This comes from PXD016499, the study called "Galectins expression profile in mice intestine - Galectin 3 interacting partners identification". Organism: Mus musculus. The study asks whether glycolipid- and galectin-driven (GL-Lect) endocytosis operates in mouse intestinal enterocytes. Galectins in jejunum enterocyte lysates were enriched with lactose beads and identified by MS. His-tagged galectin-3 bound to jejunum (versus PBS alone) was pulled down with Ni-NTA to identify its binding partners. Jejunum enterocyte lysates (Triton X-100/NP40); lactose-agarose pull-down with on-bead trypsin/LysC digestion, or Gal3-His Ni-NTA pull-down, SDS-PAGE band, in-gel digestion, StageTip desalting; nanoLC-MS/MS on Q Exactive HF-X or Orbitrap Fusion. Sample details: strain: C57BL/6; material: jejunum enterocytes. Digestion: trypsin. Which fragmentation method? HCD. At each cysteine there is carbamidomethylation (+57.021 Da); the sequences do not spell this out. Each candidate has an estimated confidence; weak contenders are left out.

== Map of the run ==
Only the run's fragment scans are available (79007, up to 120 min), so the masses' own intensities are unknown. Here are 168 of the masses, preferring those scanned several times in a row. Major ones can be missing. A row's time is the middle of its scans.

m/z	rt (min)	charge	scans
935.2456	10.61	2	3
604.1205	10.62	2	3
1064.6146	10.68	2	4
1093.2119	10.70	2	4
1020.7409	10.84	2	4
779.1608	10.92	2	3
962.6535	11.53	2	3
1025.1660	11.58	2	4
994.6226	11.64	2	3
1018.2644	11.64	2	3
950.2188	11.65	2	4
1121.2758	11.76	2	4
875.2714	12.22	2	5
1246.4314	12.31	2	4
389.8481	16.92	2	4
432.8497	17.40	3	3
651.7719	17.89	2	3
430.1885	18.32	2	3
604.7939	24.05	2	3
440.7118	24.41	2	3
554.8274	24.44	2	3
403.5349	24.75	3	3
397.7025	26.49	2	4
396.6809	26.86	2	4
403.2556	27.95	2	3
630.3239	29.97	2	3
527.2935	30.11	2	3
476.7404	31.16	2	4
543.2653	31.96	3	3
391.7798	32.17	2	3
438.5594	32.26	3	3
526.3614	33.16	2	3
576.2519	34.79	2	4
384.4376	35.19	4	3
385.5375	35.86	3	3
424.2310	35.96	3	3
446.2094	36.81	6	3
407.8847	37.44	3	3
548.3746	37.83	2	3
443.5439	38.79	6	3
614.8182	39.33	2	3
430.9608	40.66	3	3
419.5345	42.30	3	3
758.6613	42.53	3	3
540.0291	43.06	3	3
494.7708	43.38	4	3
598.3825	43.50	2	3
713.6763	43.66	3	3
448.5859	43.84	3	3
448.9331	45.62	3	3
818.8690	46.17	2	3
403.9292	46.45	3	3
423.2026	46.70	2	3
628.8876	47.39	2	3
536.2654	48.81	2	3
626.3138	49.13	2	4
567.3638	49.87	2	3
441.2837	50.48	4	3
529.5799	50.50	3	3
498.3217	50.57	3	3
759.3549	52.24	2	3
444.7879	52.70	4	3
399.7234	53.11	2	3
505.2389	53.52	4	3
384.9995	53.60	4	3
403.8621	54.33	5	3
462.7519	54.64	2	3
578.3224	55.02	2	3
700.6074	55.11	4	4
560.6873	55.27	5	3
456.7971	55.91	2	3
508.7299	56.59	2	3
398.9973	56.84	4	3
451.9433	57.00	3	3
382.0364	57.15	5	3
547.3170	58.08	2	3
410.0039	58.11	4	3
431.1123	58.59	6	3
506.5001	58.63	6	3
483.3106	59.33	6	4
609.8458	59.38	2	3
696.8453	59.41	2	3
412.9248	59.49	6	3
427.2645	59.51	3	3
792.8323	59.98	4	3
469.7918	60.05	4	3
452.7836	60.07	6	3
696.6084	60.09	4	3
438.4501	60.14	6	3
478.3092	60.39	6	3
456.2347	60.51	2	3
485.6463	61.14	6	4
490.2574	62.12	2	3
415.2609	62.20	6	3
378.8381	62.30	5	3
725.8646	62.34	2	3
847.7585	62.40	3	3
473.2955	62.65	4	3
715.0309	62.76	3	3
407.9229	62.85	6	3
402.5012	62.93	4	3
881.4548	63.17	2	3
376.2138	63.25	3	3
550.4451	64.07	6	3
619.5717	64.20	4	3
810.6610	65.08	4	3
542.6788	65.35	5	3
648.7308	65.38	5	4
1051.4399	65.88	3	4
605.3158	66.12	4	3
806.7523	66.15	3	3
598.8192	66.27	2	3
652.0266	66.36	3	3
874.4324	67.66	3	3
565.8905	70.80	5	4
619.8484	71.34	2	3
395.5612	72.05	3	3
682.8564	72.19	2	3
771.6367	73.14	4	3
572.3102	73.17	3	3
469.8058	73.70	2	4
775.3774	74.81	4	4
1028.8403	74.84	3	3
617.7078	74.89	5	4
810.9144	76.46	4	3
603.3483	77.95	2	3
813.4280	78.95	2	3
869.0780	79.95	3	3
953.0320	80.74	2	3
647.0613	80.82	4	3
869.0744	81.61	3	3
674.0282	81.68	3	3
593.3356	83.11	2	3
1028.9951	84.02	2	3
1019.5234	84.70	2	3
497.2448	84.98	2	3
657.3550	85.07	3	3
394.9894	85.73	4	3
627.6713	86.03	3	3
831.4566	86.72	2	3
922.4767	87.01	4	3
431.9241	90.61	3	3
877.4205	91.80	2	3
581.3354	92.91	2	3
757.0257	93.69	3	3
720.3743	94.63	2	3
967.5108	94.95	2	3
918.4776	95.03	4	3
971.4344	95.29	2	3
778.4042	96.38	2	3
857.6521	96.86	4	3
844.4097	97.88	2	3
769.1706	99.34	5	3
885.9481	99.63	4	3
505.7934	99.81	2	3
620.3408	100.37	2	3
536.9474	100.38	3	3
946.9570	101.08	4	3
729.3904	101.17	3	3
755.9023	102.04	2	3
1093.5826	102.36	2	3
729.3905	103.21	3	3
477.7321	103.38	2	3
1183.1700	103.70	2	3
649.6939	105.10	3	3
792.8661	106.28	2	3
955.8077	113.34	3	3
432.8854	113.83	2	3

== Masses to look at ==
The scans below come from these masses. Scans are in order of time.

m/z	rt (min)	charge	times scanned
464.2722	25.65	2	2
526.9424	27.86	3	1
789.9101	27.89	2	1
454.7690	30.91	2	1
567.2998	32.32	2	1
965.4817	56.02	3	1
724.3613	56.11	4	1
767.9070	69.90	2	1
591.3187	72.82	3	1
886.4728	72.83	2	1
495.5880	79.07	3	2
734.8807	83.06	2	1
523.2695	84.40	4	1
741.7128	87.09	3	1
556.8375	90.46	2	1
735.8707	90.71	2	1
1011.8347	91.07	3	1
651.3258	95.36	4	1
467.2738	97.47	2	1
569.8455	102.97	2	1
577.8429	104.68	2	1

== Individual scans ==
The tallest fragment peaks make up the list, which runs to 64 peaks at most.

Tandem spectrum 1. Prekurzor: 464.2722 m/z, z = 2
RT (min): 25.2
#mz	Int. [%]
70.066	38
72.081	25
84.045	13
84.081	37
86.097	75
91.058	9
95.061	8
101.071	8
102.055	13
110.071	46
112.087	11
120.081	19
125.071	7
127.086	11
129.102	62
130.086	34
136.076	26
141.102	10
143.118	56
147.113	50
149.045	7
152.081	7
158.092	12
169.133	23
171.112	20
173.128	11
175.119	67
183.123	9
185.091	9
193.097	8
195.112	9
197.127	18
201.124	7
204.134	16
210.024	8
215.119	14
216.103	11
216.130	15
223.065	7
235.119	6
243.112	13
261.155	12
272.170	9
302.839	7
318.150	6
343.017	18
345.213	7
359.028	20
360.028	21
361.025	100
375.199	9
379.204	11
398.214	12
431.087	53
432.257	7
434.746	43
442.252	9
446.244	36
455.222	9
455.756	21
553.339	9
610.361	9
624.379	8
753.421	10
Interpretation: unknown

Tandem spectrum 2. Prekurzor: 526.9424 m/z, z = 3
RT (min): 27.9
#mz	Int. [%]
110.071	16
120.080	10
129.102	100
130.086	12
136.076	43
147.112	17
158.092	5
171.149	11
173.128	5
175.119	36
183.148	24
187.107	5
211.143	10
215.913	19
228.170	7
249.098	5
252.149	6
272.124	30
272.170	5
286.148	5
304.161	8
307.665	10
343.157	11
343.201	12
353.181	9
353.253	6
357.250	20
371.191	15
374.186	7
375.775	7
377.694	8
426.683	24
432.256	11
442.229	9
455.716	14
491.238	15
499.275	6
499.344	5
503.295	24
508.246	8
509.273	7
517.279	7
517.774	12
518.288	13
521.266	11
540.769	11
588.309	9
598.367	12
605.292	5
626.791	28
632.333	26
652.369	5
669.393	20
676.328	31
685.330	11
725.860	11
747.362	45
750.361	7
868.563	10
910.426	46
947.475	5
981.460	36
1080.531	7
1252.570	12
Interpretation: KVVGDVAYDEAKER
Confidence: almost certain
Matched peaks:
175.119	y1
304.161	y2
432.256	y3
503.295	y4
252.149	y4²⁺
632.333	y5
747.362	y6
374.186	y6²⁺
910.426	y7
455.716	y7²⁺
981.460	y8
491.238	y8²⁺
1080.531	y9
540.769	y9²⁺
1252.570	y11
626.791	y11²⁺
676.328	y12²⁺
725.860	y13²⁺
228.170	b2
669.393	b7
947.475	b9
158.092	y1-NH3
286.148	y2-H2O
307.665	y5-H2O²⁺
211.143	b2-NH3
652.369	b7-NH3
521.266	parent-NH3³⁺
272.124	internal VGD
371.191	internal VVGD
136.076	immonium Y

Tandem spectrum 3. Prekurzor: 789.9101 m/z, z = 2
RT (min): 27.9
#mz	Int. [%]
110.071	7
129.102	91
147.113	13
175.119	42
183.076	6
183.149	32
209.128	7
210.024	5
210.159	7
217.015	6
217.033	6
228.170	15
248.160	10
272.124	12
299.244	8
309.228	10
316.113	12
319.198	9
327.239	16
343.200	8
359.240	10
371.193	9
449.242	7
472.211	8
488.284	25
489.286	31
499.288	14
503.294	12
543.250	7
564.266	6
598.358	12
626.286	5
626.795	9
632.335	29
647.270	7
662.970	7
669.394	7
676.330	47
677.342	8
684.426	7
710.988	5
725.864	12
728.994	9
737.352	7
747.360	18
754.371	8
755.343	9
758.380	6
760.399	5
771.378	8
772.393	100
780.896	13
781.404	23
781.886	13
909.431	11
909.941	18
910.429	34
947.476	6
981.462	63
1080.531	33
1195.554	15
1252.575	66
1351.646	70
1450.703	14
The same neutral mass as scan 2, in a different charge state and at about the same time. Shared peaks include scan 2's y6, y7, y8, y9, y11, y11²⁺, y12²⁺ and y13²⁺.
Interpretation: KVVGDVAYDEAKER
Confidence: almost certain
Matched peaks:
175.119	y1
503.294	y4
632.335	y5
747.360	y6
910.429	y7
981.462	y8
1080.531	y9
1195.554	y10
1252.575	y11
626.795	y11²⁺
1351.646	y12
676.330	y12²⁺
1450.703	y13
725.864	y13²⁺
228.170	b2
327.239	b3
499.288	b5
598.358	b6
669.394	b7
947.476	b9
210.159	b2-H2O
309.228	b3-H2O
299.244	a3
780.896	parent-H2O²⁺
781.404	parent-NH3²⁺
272.124	internal VGD
316.113	internal DEA
371.193	internal VVGD

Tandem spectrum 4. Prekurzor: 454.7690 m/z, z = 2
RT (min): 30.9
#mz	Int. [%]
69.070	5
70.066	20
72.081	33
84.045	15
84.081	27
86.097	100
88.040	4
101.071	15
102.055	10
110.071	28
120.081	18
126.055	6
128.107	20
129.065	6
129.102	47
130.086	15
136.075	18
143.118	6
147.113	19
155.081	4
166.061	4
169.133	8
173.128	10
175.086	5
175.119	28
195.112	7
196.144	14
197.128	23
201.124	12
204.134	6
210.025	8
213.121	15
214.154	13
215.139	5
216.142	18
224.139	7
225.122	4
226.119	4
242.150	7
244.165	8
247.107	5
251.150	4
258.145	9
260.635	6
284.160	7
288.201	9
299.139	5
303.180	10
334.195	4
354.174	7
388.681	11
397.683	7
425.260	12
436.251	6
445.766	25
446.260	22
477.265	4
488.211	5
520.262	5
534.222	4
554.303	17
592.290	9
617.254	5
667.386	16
Interpretation: QLIEHLR
Confidence: almost certain
Matched peaks:
175.119	y1
288.201	y2
425.260	y3
554.303	y4
667.386	y5
334.195	y5²⁺
242.150	b2
224.139	b2-H2O
225.122	b2-NH3
101.071	a1
214.154	a2
445.766	parent-H2O²⁺
446.260	parent-NH3²⁺
84.045	immonium E-H2O
86.097	immonium L/I
102.055	immonium E
110.071	immonium H

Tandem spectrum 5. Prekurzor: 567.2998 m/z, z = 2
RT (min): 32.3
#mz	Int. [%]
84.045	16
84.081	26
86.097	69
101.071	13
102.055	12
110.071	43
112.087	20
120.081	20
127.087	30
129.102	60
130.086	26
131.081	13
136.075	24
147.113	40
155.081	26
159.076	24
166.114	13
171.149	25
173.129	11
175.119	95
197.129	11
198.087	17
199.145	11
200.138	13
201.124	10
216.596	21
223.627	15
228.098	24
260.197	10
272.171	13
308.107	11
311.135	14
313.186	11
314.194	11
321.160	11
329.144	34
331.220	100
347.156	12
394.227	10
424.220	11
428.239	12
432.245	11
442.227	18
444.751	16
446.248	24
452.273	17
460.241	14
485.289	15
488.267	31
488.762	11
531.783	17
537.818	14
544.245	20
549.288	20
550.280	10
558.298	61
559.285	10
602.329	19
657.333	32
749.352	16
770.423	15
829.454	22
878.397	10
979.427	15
Interpretation: ASSTLLDDRR
Confidence: almost certain
Matched peaks:
175.119	y1
331.220	y2
446.248	y3
394.227	y6²⁺
444.751	y7²⁺
488.267	y8²⁺
531.783	y9²⁺
159.076	b2
347.156	b4
460.241	b5
314.194	y2-NH3
428.239	y3-H2O
544.245	y4-NH3
657.333	y5-NH3
770.423	y6-NH3
228.098	b3-H2O
329.144	b4-H2O
442.227	b5-H2O
131.081	a2
432.245	a5
558.298	parent-H2O²⁺
86.097	immonium L/I
112.087	immonium R-NH3

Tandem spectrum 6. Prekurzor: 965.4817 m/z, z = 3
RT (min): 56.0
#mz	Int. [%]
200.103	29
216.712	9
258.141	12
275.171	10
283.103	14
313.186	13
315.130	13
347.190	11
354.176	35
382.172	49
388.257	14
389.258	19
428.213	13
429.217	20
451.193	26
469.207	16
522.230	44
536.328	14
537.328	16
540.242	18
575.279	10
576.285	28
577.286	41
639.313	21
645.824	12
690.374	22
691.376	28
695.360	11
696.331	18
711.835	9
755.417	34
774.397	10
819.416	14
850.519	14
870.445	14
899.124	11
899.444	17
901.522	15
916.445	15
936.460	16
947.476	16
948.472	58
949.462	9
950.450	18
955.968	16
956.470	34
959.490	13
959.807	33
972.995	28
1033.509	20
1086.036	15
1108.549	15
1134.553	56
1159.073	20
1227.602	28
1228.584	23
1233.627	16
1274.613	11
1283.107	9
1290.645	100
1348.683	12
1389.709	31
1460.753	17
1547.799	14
Interpretation: AQIQHTNQQCGRPLAQLPEFTEAEK
Confidence: highly likely
Matched peaks:
347.190	y3
577.286	y5
950.450	y8
1108.549	y19²⁺
1159.073	y20²⁺
1227.602	y21²⁺
200.103	b2
313.186	b3
711.835	b12²⁺
916.445	b16²⁺
972.995	b17²⁺
1086.036	b19²⁺
1274.613	b22²⁺
258.141	y2-H2O
1283.107	y22-NH3²⁺
959.490	parent-H2O³⁺
959.807	parent-NH3³⁺

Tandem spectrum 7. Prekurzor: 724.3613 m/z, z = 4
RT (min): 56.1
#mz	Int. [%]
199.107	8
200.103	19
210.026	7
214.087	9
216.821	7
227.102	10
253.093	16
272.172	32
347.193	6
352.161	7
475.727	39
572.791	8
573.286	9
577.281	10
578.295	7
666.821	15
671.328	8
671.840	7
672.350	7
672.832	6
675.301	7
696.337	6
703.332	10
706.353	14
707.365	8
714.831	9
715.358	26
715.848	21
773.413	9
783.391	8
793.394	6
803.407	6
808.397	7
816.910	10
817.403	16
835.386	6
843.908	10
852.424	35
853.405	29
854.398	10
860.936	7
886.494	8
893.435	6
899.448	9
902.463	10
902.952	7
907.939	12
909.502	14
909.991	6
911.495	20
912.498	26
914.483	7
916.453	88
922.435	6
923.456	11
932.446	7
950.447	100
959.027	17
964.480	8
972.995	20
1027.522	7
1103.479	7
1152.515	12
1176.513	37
Same neutral mass as scan 6, at another charge and at about the same time. The peaks in common include that scan's b2, b16²⁺, b17²⁺, y3, y5 and y8.
Interpretation: AQIQHTNQQCGRPLAQLPEFTEAEK
Confidence: highly likely
Matched peaks:
347.193	y3
577.281	y5
950.447	y8
475.727	y8²⁺
923.456	y16²⁺
200.103	b2
793.394	b7
816.910	b14²⁺
852.424	b15²⁺
916.453	b16²⁺
972.995	b17²⁺
835.386	y7-H2O
808.397	b14-NH3²⁺
843.908	b15-NH3²⁺
907.939	b16-NH3²⁺
964.480	b17-NH3²⁺
199.107	internal PE-CO
227.102	internal PE
675.301	internal PEFTEA

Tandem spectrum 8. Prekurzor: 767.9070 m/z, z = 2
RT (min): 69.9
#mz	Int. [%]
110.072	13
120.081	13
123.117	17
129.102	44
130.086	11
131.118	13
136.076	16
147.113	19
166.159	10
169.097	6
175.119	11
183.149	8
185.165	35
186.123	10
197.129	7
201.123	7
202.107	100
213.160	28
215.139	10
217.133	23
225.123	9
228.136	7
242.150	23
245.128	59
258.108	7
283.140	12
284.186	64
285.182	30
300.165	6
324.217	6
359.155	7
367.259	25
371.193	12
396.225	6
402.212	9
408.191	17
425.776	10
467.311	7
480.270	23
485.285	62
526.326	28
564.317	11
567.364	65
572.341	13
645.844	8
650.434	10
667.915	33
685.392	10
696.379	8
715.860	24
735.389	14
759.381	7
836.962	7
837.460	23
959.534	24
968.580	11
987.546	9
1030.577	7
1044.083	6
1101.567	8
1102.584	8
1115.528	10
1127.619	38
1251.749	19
Interpretation: unassigned

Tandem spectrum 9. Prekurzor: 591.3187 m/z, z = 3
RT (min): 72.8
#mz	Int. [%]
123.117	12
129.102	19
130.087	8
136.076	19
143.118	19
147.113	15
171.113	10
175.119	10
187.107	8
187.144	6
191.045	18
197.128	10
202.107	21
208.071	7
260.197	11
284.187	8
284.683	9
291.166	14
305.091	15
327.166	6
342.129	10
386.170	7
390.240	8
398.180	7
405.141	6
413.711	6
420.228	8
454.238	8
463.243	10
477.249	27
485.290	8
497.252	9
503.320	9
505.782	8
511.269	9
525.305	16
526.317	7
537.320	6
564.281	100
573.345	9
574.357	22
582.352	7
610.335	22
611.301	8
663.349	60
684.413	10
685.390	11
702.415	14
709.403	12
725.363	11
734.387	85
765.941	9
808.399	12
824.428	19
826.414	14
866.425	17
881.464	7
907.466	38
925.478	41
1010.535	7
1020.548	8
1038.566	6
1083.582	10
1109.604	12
Interpretation: VPYHLVDTIAVSGCLK
Confidence: almost certain
Matched peaks:
147.113	y1
260.197	y2
420.228	y3
477.249	y4
564.281	y5
663.349	y6
734.387	y7
197.128	b2
497.252	b4
610.335	b5
709.403	b6
824.428	b7
925.478	b8
463.243	b8²⁺
1038.566	b9
1109.604	b10
129.102	y1-H2O
130.087	y1-NH3
907.466	b8-H2O
454.238	b8-H2O²⁺
1020.548	b9-H2O
143.118	internal AV-CO
171.113	internal AV
187.107	internal VS
305.091	internal SGC
398.180	internal PYH
511.269	internal PYHL
725.363	internal PYHLVD
136.076	immonium Y

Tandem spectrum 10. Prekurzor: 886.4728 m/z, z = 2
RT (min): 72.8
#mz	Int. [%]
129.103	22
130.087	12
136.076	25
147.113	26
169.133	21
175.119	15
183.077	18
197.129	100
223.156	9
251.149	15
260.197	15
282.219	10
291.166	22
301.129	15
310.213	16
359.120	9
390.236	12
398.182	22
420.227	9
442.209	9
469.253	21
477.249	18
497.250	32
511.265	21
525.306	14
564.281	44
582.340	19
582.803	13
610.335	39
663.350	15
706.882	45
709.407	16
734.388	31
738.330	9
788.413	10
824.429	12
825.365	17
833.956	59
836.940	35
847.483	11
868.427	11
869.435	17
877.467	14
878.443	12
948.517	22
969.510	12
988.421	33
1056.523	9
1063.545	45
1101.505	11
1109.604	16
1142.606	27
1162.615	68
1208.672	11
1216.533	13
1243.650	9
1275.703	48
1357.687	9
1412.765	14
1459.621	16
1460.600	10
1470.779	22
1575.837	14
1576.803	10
Same neutral mass as scan 9, at another charge and at about the same time. Recurring here: that scan's b10, y1, y2, y3, y4, y5, y6 and y7.
Interpretation: VPYHLVDTIAVSGCLK
Confidence: almost certain
Matched peaks:
147.113	y1
260.197	y2
420.227	y3
477.249	y4
564.281	y5
663.350	y6
734.388	y7
948.517	y9
1063.545	y10
1162.615	y11
1275.703	y12
1412.765	y13
706.882	y13²⁺
1575.837	y14
788.413	y14²⁺
836.940	y15²⁺
197.129	b2
497.250	b4
610.335	b5
709.407	b6
824.429	b7
1109.604	b10
1208.672	b11
129.103	y1-H2O
130.087	y1-NH3
169.133	a2
469.253	a4
582.340	a5
877.467	parent-H2O²⁺
223.156	internal HL-CO
251.149	internal HL
301.129	internal YH
398.182	internal PYH
511.265	internal PYHL
136.076	immonium Y

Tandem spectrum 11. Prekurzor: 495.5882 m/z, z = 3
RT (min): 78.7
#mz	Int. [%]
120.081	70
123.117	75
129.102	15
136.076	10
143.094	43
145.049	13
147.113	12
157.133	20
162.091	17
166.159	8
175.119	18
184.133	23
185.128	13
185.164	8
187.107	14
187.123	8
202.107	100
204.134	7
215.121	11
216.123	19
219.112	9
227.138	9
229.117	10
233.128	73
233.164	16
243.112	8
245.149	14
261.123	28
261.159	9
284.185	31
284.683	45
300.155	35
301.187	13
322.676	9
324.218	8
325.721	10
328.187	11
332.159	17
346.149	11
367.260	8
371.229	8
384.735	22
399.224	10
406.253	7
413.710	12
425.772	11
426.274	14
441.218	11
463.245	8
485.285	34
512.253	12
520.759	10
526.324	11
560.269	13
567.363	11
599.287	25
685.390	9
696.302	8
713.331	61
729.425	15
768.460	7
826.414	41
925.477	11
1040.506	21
Interpretation: [Acetyl]-AFALDVINSAHER
Confidence: more likely than not
Matched peaks:
175.119	y1
441.218	y3
512.253	y4
599.287	y5
713.331	y6
826.414	y7
413.710	y7²⁺
925.477	y8
463.245	y8²⁺
1040.506	y9
520.759	y9²⁺
261.123	b2
332.159	b3
560.269	b5
696.302	y6-NH3
243.112	b2-H2O
233.128	a2
300.155	internal ALD
328.187	internal LDV
399.224	internal ALDV
120.081	immonium F

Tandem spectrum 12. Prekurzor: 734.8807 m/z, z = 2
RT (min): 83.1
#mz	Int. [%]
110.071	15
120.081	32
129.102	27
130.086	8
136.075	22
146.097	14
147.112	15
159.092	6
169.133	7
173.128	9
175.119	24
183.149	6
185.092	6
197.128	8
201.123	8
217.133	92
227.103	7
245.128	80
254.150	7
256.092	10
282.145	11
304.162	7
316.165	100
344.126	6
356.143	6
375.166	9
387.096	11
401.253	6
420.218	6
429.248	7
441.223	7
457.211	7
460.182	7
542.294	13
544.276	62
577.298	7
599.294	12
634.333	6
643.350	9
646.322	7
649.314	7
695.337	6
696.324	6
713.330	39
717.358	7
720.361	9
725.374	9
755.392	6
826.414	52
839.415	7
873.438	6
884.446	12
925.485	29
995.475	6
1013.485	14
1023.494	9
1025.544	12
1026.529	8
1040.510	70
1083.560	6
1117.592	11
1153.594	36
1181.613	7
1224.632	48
Interpretation: [Delta:H(2)C(2)]-AFALDVINSAHER
Confidence: highly likely
Matched peaks:
175.119	y1
304.162	y2
441.223	y3
599.294	y5
713.330	y6
826.414	y7
925.485	y8
1040.510	y9
1153.594	y10
577.298	y10²⁺
1224.632	y11
245.128	b2
316.165	b3
429.248	b4
544.276	b5
643.350	b6
1023.494	y9-NH3
217.133	a2
401.253	a4
110.071	immonium H
120.081	immonium F

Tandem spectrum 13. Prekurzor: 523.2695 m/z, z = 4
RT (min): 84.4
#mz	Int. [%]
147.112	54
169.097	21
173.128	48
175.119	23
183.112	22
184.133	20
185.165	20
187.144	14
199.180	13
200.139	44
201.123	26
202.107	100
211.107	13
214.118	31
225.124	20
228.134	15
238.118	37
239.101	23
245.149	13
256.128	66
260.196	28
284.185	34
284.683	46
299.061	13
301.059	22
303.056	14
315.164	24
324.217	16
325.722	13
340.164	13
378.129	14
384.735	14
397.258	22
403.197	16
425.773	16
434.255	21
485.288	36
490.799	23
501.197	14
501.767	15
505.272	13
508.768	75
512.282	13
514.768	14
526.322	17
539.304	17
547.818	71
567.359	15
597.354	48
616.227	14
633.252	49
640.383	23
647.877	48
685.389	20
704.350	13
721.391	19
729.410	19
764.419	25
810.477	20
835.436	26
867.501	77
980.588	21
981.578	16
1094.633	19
Interpretation: [Acetyl]-VNFDDYTVNLGGLKDHIK
Confidence: more likely than not
Matched peaks:
147.112	y1
260.196	y2
397.258	y3
512.282	y4
640.383	y5
810.477	y7
867.501	y8
434.255	y8²⁺
980.588	y9
490.799	y9²⁺
1094.633	y10
547.818	y10²⁺
597.354	y11²⁺
647.877	y12²⁺
729.410	y13²⁺
256.128	b2
403.197	b3
633.252	b5
539.304	y10-NH3²⁺
835.436	y15-H2O²⁺
238.118	b2-H2O
239.101	b2-NH3
501.197	b4-NH3
616.227	b5-NH3
228.134	a2
173.128	internal TV-CO
183.112	internal TV-H2O
201.123	internal TV
214.118	internal VN
315.164	internal TVN
378.129	internal FDD

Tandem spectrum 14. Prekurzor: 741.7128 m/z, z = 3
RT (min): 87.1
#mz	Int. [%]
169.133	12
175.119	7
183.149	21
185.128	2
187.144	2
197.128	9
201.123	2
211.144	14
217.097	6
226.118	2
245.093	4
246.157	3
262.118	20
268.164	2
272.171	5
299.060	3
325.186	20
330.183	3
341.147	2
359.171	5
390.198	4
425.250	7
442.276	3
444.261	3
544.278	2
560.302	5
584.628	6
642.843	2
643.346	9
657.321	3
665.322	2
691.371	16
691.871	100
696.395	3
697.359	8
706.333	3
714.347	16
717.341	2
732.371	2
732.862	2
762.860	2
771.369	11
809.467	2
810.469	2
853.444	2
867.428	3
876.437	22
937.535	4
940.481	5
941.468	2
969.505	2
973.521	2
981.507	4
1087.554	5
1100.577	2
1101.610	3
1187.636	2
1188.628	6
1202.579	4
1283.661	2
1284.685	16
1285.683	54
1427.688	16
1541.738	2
Interpretation: FNPLPLNPQDFSGVHGINEK
Confidence: almost certain
Matched peaks:
390.198	y3
560.302	y5
697.359	y6
853.444	y8
940.481	y9
1087.554	y10
544.278	y10²⁺
1202.579	y11
714.347	y13²⁺
1541.738	y14
771.369	y14²⁺
876.437	y16²⁺
981.507	y18²⁺
262.118	b2
359.171	b3
1427.688	b13
762.860	y14-NH3²⁺
867.428	y16-H2O²⁺
245.093	b2-NH3
325.186	internal NPL
341.147	internal PQD
665.322	internal PLNPQD

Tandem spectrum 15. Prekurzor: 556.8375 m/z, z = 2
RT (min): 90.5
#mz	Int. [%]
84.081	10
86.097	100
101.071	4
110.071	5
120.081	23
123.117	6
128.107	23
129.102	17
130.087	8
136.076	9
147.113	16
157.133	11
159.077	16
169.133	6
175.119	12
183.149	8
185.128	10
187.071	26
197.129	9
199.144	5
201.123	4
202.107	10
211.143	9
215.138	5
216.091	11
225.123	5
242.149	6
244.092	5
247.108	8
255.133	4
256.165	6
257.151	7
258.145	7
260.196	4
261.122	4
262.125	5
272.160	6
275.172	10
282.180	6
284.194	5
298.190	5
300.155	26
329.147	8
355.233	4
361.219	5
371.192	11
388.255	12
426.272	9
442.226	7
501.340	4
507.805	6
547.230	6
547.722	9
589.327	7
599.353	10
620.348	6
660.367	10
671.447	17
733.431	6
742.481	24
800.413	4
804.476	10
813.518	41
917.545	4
Interpretation: DAIAALGLLQK
Confidence: almost certain
Matched peaks:
147.113	y1
275.172	y2
388.255	y3
501.340	y4
671.447	y6
742.481	y7
813.518	y8
187.071	b2
300.155	b3
371.192	b4
442.226	b5
129.102	y1-H2O
130.087	y1-NH3
258.145	y2-NH3
159.077	a2
272.160	a3
157.133	internal AI-CO
185.128	internal AI
242.149	internal LQ
256.165	internal AIA
284.194	internal LGL
355.233	internal LLQ
84.081	immonium K-NH3
86.097	immonium L/I
101.071	immonium Q

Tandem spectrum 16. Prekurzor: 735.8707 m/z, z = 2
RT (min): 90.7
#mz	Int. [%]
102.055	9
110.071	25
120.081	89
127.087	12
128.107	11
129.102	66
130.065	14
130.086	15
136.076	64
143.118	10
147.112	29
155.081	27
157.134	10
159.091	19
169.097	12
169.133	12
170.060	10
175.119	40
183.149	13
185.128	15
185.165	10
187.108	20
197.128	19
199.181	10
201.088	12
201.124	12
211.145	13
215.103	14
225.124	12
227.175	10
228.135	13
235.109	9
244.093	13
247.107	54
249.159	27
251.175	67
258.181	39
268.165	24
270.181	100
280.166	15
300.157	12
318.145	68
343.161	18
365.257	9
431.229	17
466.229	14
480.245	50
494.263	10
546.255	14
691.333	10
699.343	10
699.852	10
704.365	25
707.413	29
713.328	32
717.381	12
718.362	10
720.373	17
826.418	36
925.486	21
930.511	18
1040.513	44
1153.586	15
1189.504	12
Against scan 12, this peptide measures about 1.98 Da heavier. The peaks in common include scan 12's y1, y6, y7, y8, y9 and y10. Moved by the same mass: scan 12's b2 to 247.107, b3 to 318.145, b4 to 431.229, b5 to 546.255.
Interpretation: [Formyl]-AFALDVINSAHER
Confidence: more likely than not
Matched peaks:
175.119	y1
713.328	y6
826.418	y7
925.486	y8
1040.513	y9
1153.586	y10
247.107	b2
318.145	b3
431.229	b4
546.255	b5
300.157	internal ALD
102.055	immonium E
110.071	immonium H
120.081	immonium F

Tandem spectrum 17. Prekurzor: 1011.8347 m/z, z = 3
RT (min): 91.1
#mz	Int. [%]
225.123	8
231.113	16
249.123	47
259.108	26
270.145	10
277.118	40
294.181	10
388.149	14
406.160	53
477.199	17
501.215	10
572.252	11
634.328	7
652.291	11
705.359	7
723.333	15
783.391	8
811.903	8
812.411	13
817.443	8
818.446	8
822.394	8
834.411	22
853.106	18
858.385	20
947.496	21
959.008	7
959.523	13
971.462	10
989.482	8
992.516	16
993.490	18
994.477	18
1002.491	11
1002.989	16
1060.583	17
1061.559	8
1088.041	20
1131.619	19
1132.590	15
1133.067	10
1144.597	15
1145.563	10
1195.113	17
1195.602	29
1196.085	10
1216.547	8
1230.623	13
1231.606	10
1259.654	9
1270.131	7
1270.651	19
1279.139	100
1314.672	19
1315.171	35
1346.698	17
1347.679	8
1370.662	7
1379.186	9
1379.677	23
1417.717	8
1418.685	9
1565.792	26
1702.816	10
Interpretation: [Acetyl]-SFEAPATINSASLHPEKEFLVAGGEDFK
Confidence: highly likely
Matched peaks:
294.181	y2
652.291	y6
723.333	y7
822.394	y8
1565.792	y14
1702.816	y15
1088.041	y20²⁺
1144.597	y21²⁺
1195.113	y22²⁺
1230.623	y23²⁺
1279.139	y24²⁺
1314.672	y25²⁺
1379.186	y26²⁺
277.118	b2
406.160	b3
477.199	b4
783.391	b15²⁺
1370.662	b26²⁺
1270.131	y24-H2O²⁺
1270.651	y24-NH3²⁺
259.108	b2-H2O
388.149	b3-H2O
249.123	a2
270.145	internal PAT
1315.171	y25²⁺+i
1379.677	y26²⁺+i

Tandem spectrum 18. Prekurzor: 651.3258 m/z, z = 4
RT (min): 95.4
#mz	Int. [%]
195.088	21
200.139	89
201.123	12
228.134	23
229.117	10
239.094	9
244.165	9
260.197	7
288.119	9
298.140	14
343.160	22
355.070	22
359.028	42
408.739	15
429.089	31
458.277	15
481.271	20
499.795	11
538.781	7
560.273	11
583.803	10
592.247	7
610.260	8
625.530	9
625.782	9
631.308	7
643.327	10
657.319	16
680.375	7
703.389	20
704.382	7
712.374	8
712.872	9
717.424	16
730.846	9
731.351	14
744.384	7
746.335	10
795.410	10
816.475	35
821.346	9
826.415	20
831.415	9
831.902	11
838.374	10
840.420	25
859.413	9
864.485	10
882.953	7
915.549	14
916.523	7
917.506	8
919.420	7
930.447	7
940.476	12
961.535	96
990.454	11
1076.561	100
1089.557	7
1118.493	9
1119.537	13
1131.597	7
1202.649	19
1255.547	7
Interpretation: QHQESLDINNPRDFIDCFLIK
Confidence: highly likely
Matched peaks:
260.197	y2
680.375	y5
795.410	y6
712.374	y11²⁺
826.415	y13²⁺
882.953	y14²⁺
940.476	y15²⁺
610.260	b5
838.374	b7
592.247	b5-H2O
821.346	b7-NH3
712.872	y11²⁺+i

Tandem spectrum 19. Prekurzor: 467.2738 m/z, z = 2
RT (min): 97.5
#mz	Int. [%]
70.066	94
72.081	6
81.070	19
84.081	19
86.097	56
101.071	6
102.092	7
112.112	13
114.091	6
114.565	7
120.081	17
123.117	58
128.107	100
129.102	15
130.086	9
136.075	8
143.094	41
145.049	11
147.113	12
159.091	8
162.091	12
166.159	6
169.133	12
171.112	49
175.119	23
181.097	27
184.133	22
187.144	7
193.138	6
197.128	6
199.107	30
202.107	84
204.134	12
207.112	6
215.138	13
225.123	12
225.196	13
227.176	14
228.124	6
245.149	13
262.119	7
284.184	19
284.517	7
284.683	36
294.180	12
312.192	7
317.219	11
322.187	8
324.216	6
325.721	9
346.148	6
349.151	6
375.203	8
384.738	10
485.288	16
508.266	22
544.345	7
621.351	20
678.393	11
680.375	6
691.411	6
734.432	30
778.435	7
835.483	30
Interpretation: [Acetyl]-LSFNLLGK
Confidence: more likely than not
Matched peaks:
147.113	y1
204.134	y2
317.219	y3
544.345	y5
691.411	y6
129.102	y1-H2O
130.086	y1-NH3
225.123	b2-H2O
128.107	a1
215.138	a2
349.151	internal SFN
375.203	internal FNL
84.081	immonium K-NH3
86.097	immonium L/I
120.081	immonium F

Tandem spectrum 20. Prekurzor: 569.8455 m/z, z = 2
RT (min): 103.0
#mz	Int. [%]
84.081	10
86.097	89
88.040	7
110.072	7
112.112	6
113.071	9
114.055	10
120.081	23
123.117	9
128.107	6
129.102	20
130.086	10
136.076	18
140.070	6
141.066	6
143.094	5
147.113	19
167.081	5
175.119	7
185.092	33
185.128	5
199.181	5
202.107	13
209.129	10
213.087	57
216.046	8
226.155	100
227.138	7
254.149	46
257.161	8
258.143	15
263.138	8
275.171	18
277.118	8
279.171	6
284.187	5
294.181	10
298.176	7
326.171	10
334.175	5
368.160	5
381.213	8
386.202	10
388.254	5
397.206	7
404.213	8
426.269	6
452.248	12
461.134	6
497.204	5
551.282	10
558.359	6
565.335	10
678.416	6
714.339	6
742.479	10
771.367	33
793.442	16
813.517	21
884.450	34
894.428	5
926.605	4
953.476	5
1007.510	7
Relative to scan 15, the neutral mass is about 26.02 Da heavier. The peaks in common include scan 15's y1, y2, y3, y7 and y8. Moved by the same mass: that scan's b2 to 213.087, b3 to 326.171, b4 to 397.206.
Interpretation: [Delta:H(2)C(2)]-DAIAALGLLQK
Confidence: highly likely
Matched peaks:
147.113	y1
275.171	y2
388.254	y3
558.359	y5
742.479	y7
813.517	y8
926.605	y9
213.087	b2
326.171	b3
397.206	b4
129.102	y1-H2O
130.086	y1-NH3
257.161	y2-H2O
258.143	y2-NH3
114.055	a1
185.092	a2
298.176	a3
84.081	immonium K-NH3
86.097	immonium L/I
88.040	immonium D

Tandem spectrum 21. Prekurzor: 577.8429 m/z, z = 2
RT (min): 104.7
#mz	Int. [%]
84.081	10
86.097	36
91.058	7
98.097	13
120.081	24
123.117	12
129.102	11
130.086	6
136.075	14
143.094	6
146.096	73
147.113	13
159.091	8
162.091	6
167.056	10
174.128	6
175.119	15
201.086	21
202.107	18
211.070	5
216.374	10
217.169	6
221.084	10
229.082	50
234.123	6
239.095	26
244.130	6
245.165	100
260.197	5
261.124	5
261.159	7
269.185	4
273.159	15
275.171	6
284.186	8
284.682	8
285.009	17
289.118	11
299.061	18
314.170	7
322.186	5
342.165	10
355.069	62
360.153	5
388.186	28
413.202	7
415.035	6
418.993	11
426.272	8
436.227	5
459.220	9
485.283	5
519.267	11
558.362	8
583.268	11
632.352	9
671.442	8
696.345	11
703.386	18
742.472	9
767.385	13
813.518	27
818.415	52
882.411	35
Against scan 15, the neutral mass is about 42.01 Da heavier. Shared peaks include scan 15's y1, y2, y6 and y8. Moved by the same mass: that scan's b2 to 229.082, b3 to 342.165, b4 to 413.202.
Interpretation: [Acetyl]-DAIAALGLLQK
Confidence: more likely than not
Matched peaks:
147.113	y1
275.171	y2
558.362	y5
671.442	y6
813.518	y8
229.082	b2
342.165	b3
413.202	b4
129.102	y1-H2O
130.086	y1-NH3
211.070	b2-H2O
201.086	a2
314.170	a3
84.081	immonium K-NH3
86.097	immonium L/I

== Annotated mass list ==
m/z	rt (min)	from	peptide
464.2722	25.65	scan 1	unlabelled
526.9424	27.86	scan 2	KVVGDVAYDEAKER
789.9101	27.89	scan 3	KVVGDVAYDEAKER
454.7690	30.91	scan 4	QLIEHLR
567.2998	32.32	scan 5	ASSTLLDDRR
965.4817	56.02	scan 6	AQIQHTNQQCGRPLAQLPEFTEAEK
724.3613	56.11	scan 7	AQIQHTNQQCGRPLAQLPEFTEAEK
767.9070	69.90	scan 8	unlabelled
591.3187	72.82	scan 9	VPYHLVDTIAVSGCLK
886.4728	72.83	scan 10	VPYHLVDTIAVSGCLK
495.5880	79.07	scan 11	[Acetyl]-AFALDVINSAHER (uncertain)
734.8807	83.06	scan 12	[Delta:H(2)C(2)]-AFALDVINSAHER
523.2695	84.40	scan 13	[Acetyl]-VNFDDYTVNLGGLKDHIK (uncertain)
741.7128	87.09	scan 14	FNPLPLNPQDFSGVHGINEK
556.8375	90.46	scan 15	DAIAALGLLQK
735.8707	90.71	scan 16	[Formyl]-AFALDVINSAHER (uncertain)
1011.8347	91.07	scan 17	[Acetyl]-SFEAPATINSASLHPEKEFLVAGGEDFK
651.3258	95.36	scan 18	QHQESLDINNPRDFIDCFLIK
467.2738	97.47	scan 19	[Acetyl]-LSFNLLGK (uncertain)
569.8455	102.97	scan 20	[Delta:H(2)C(2)]-DAIAALGLLQK
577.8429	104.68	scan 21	[Acetyl]-DAIAALGLLQK (uncertain)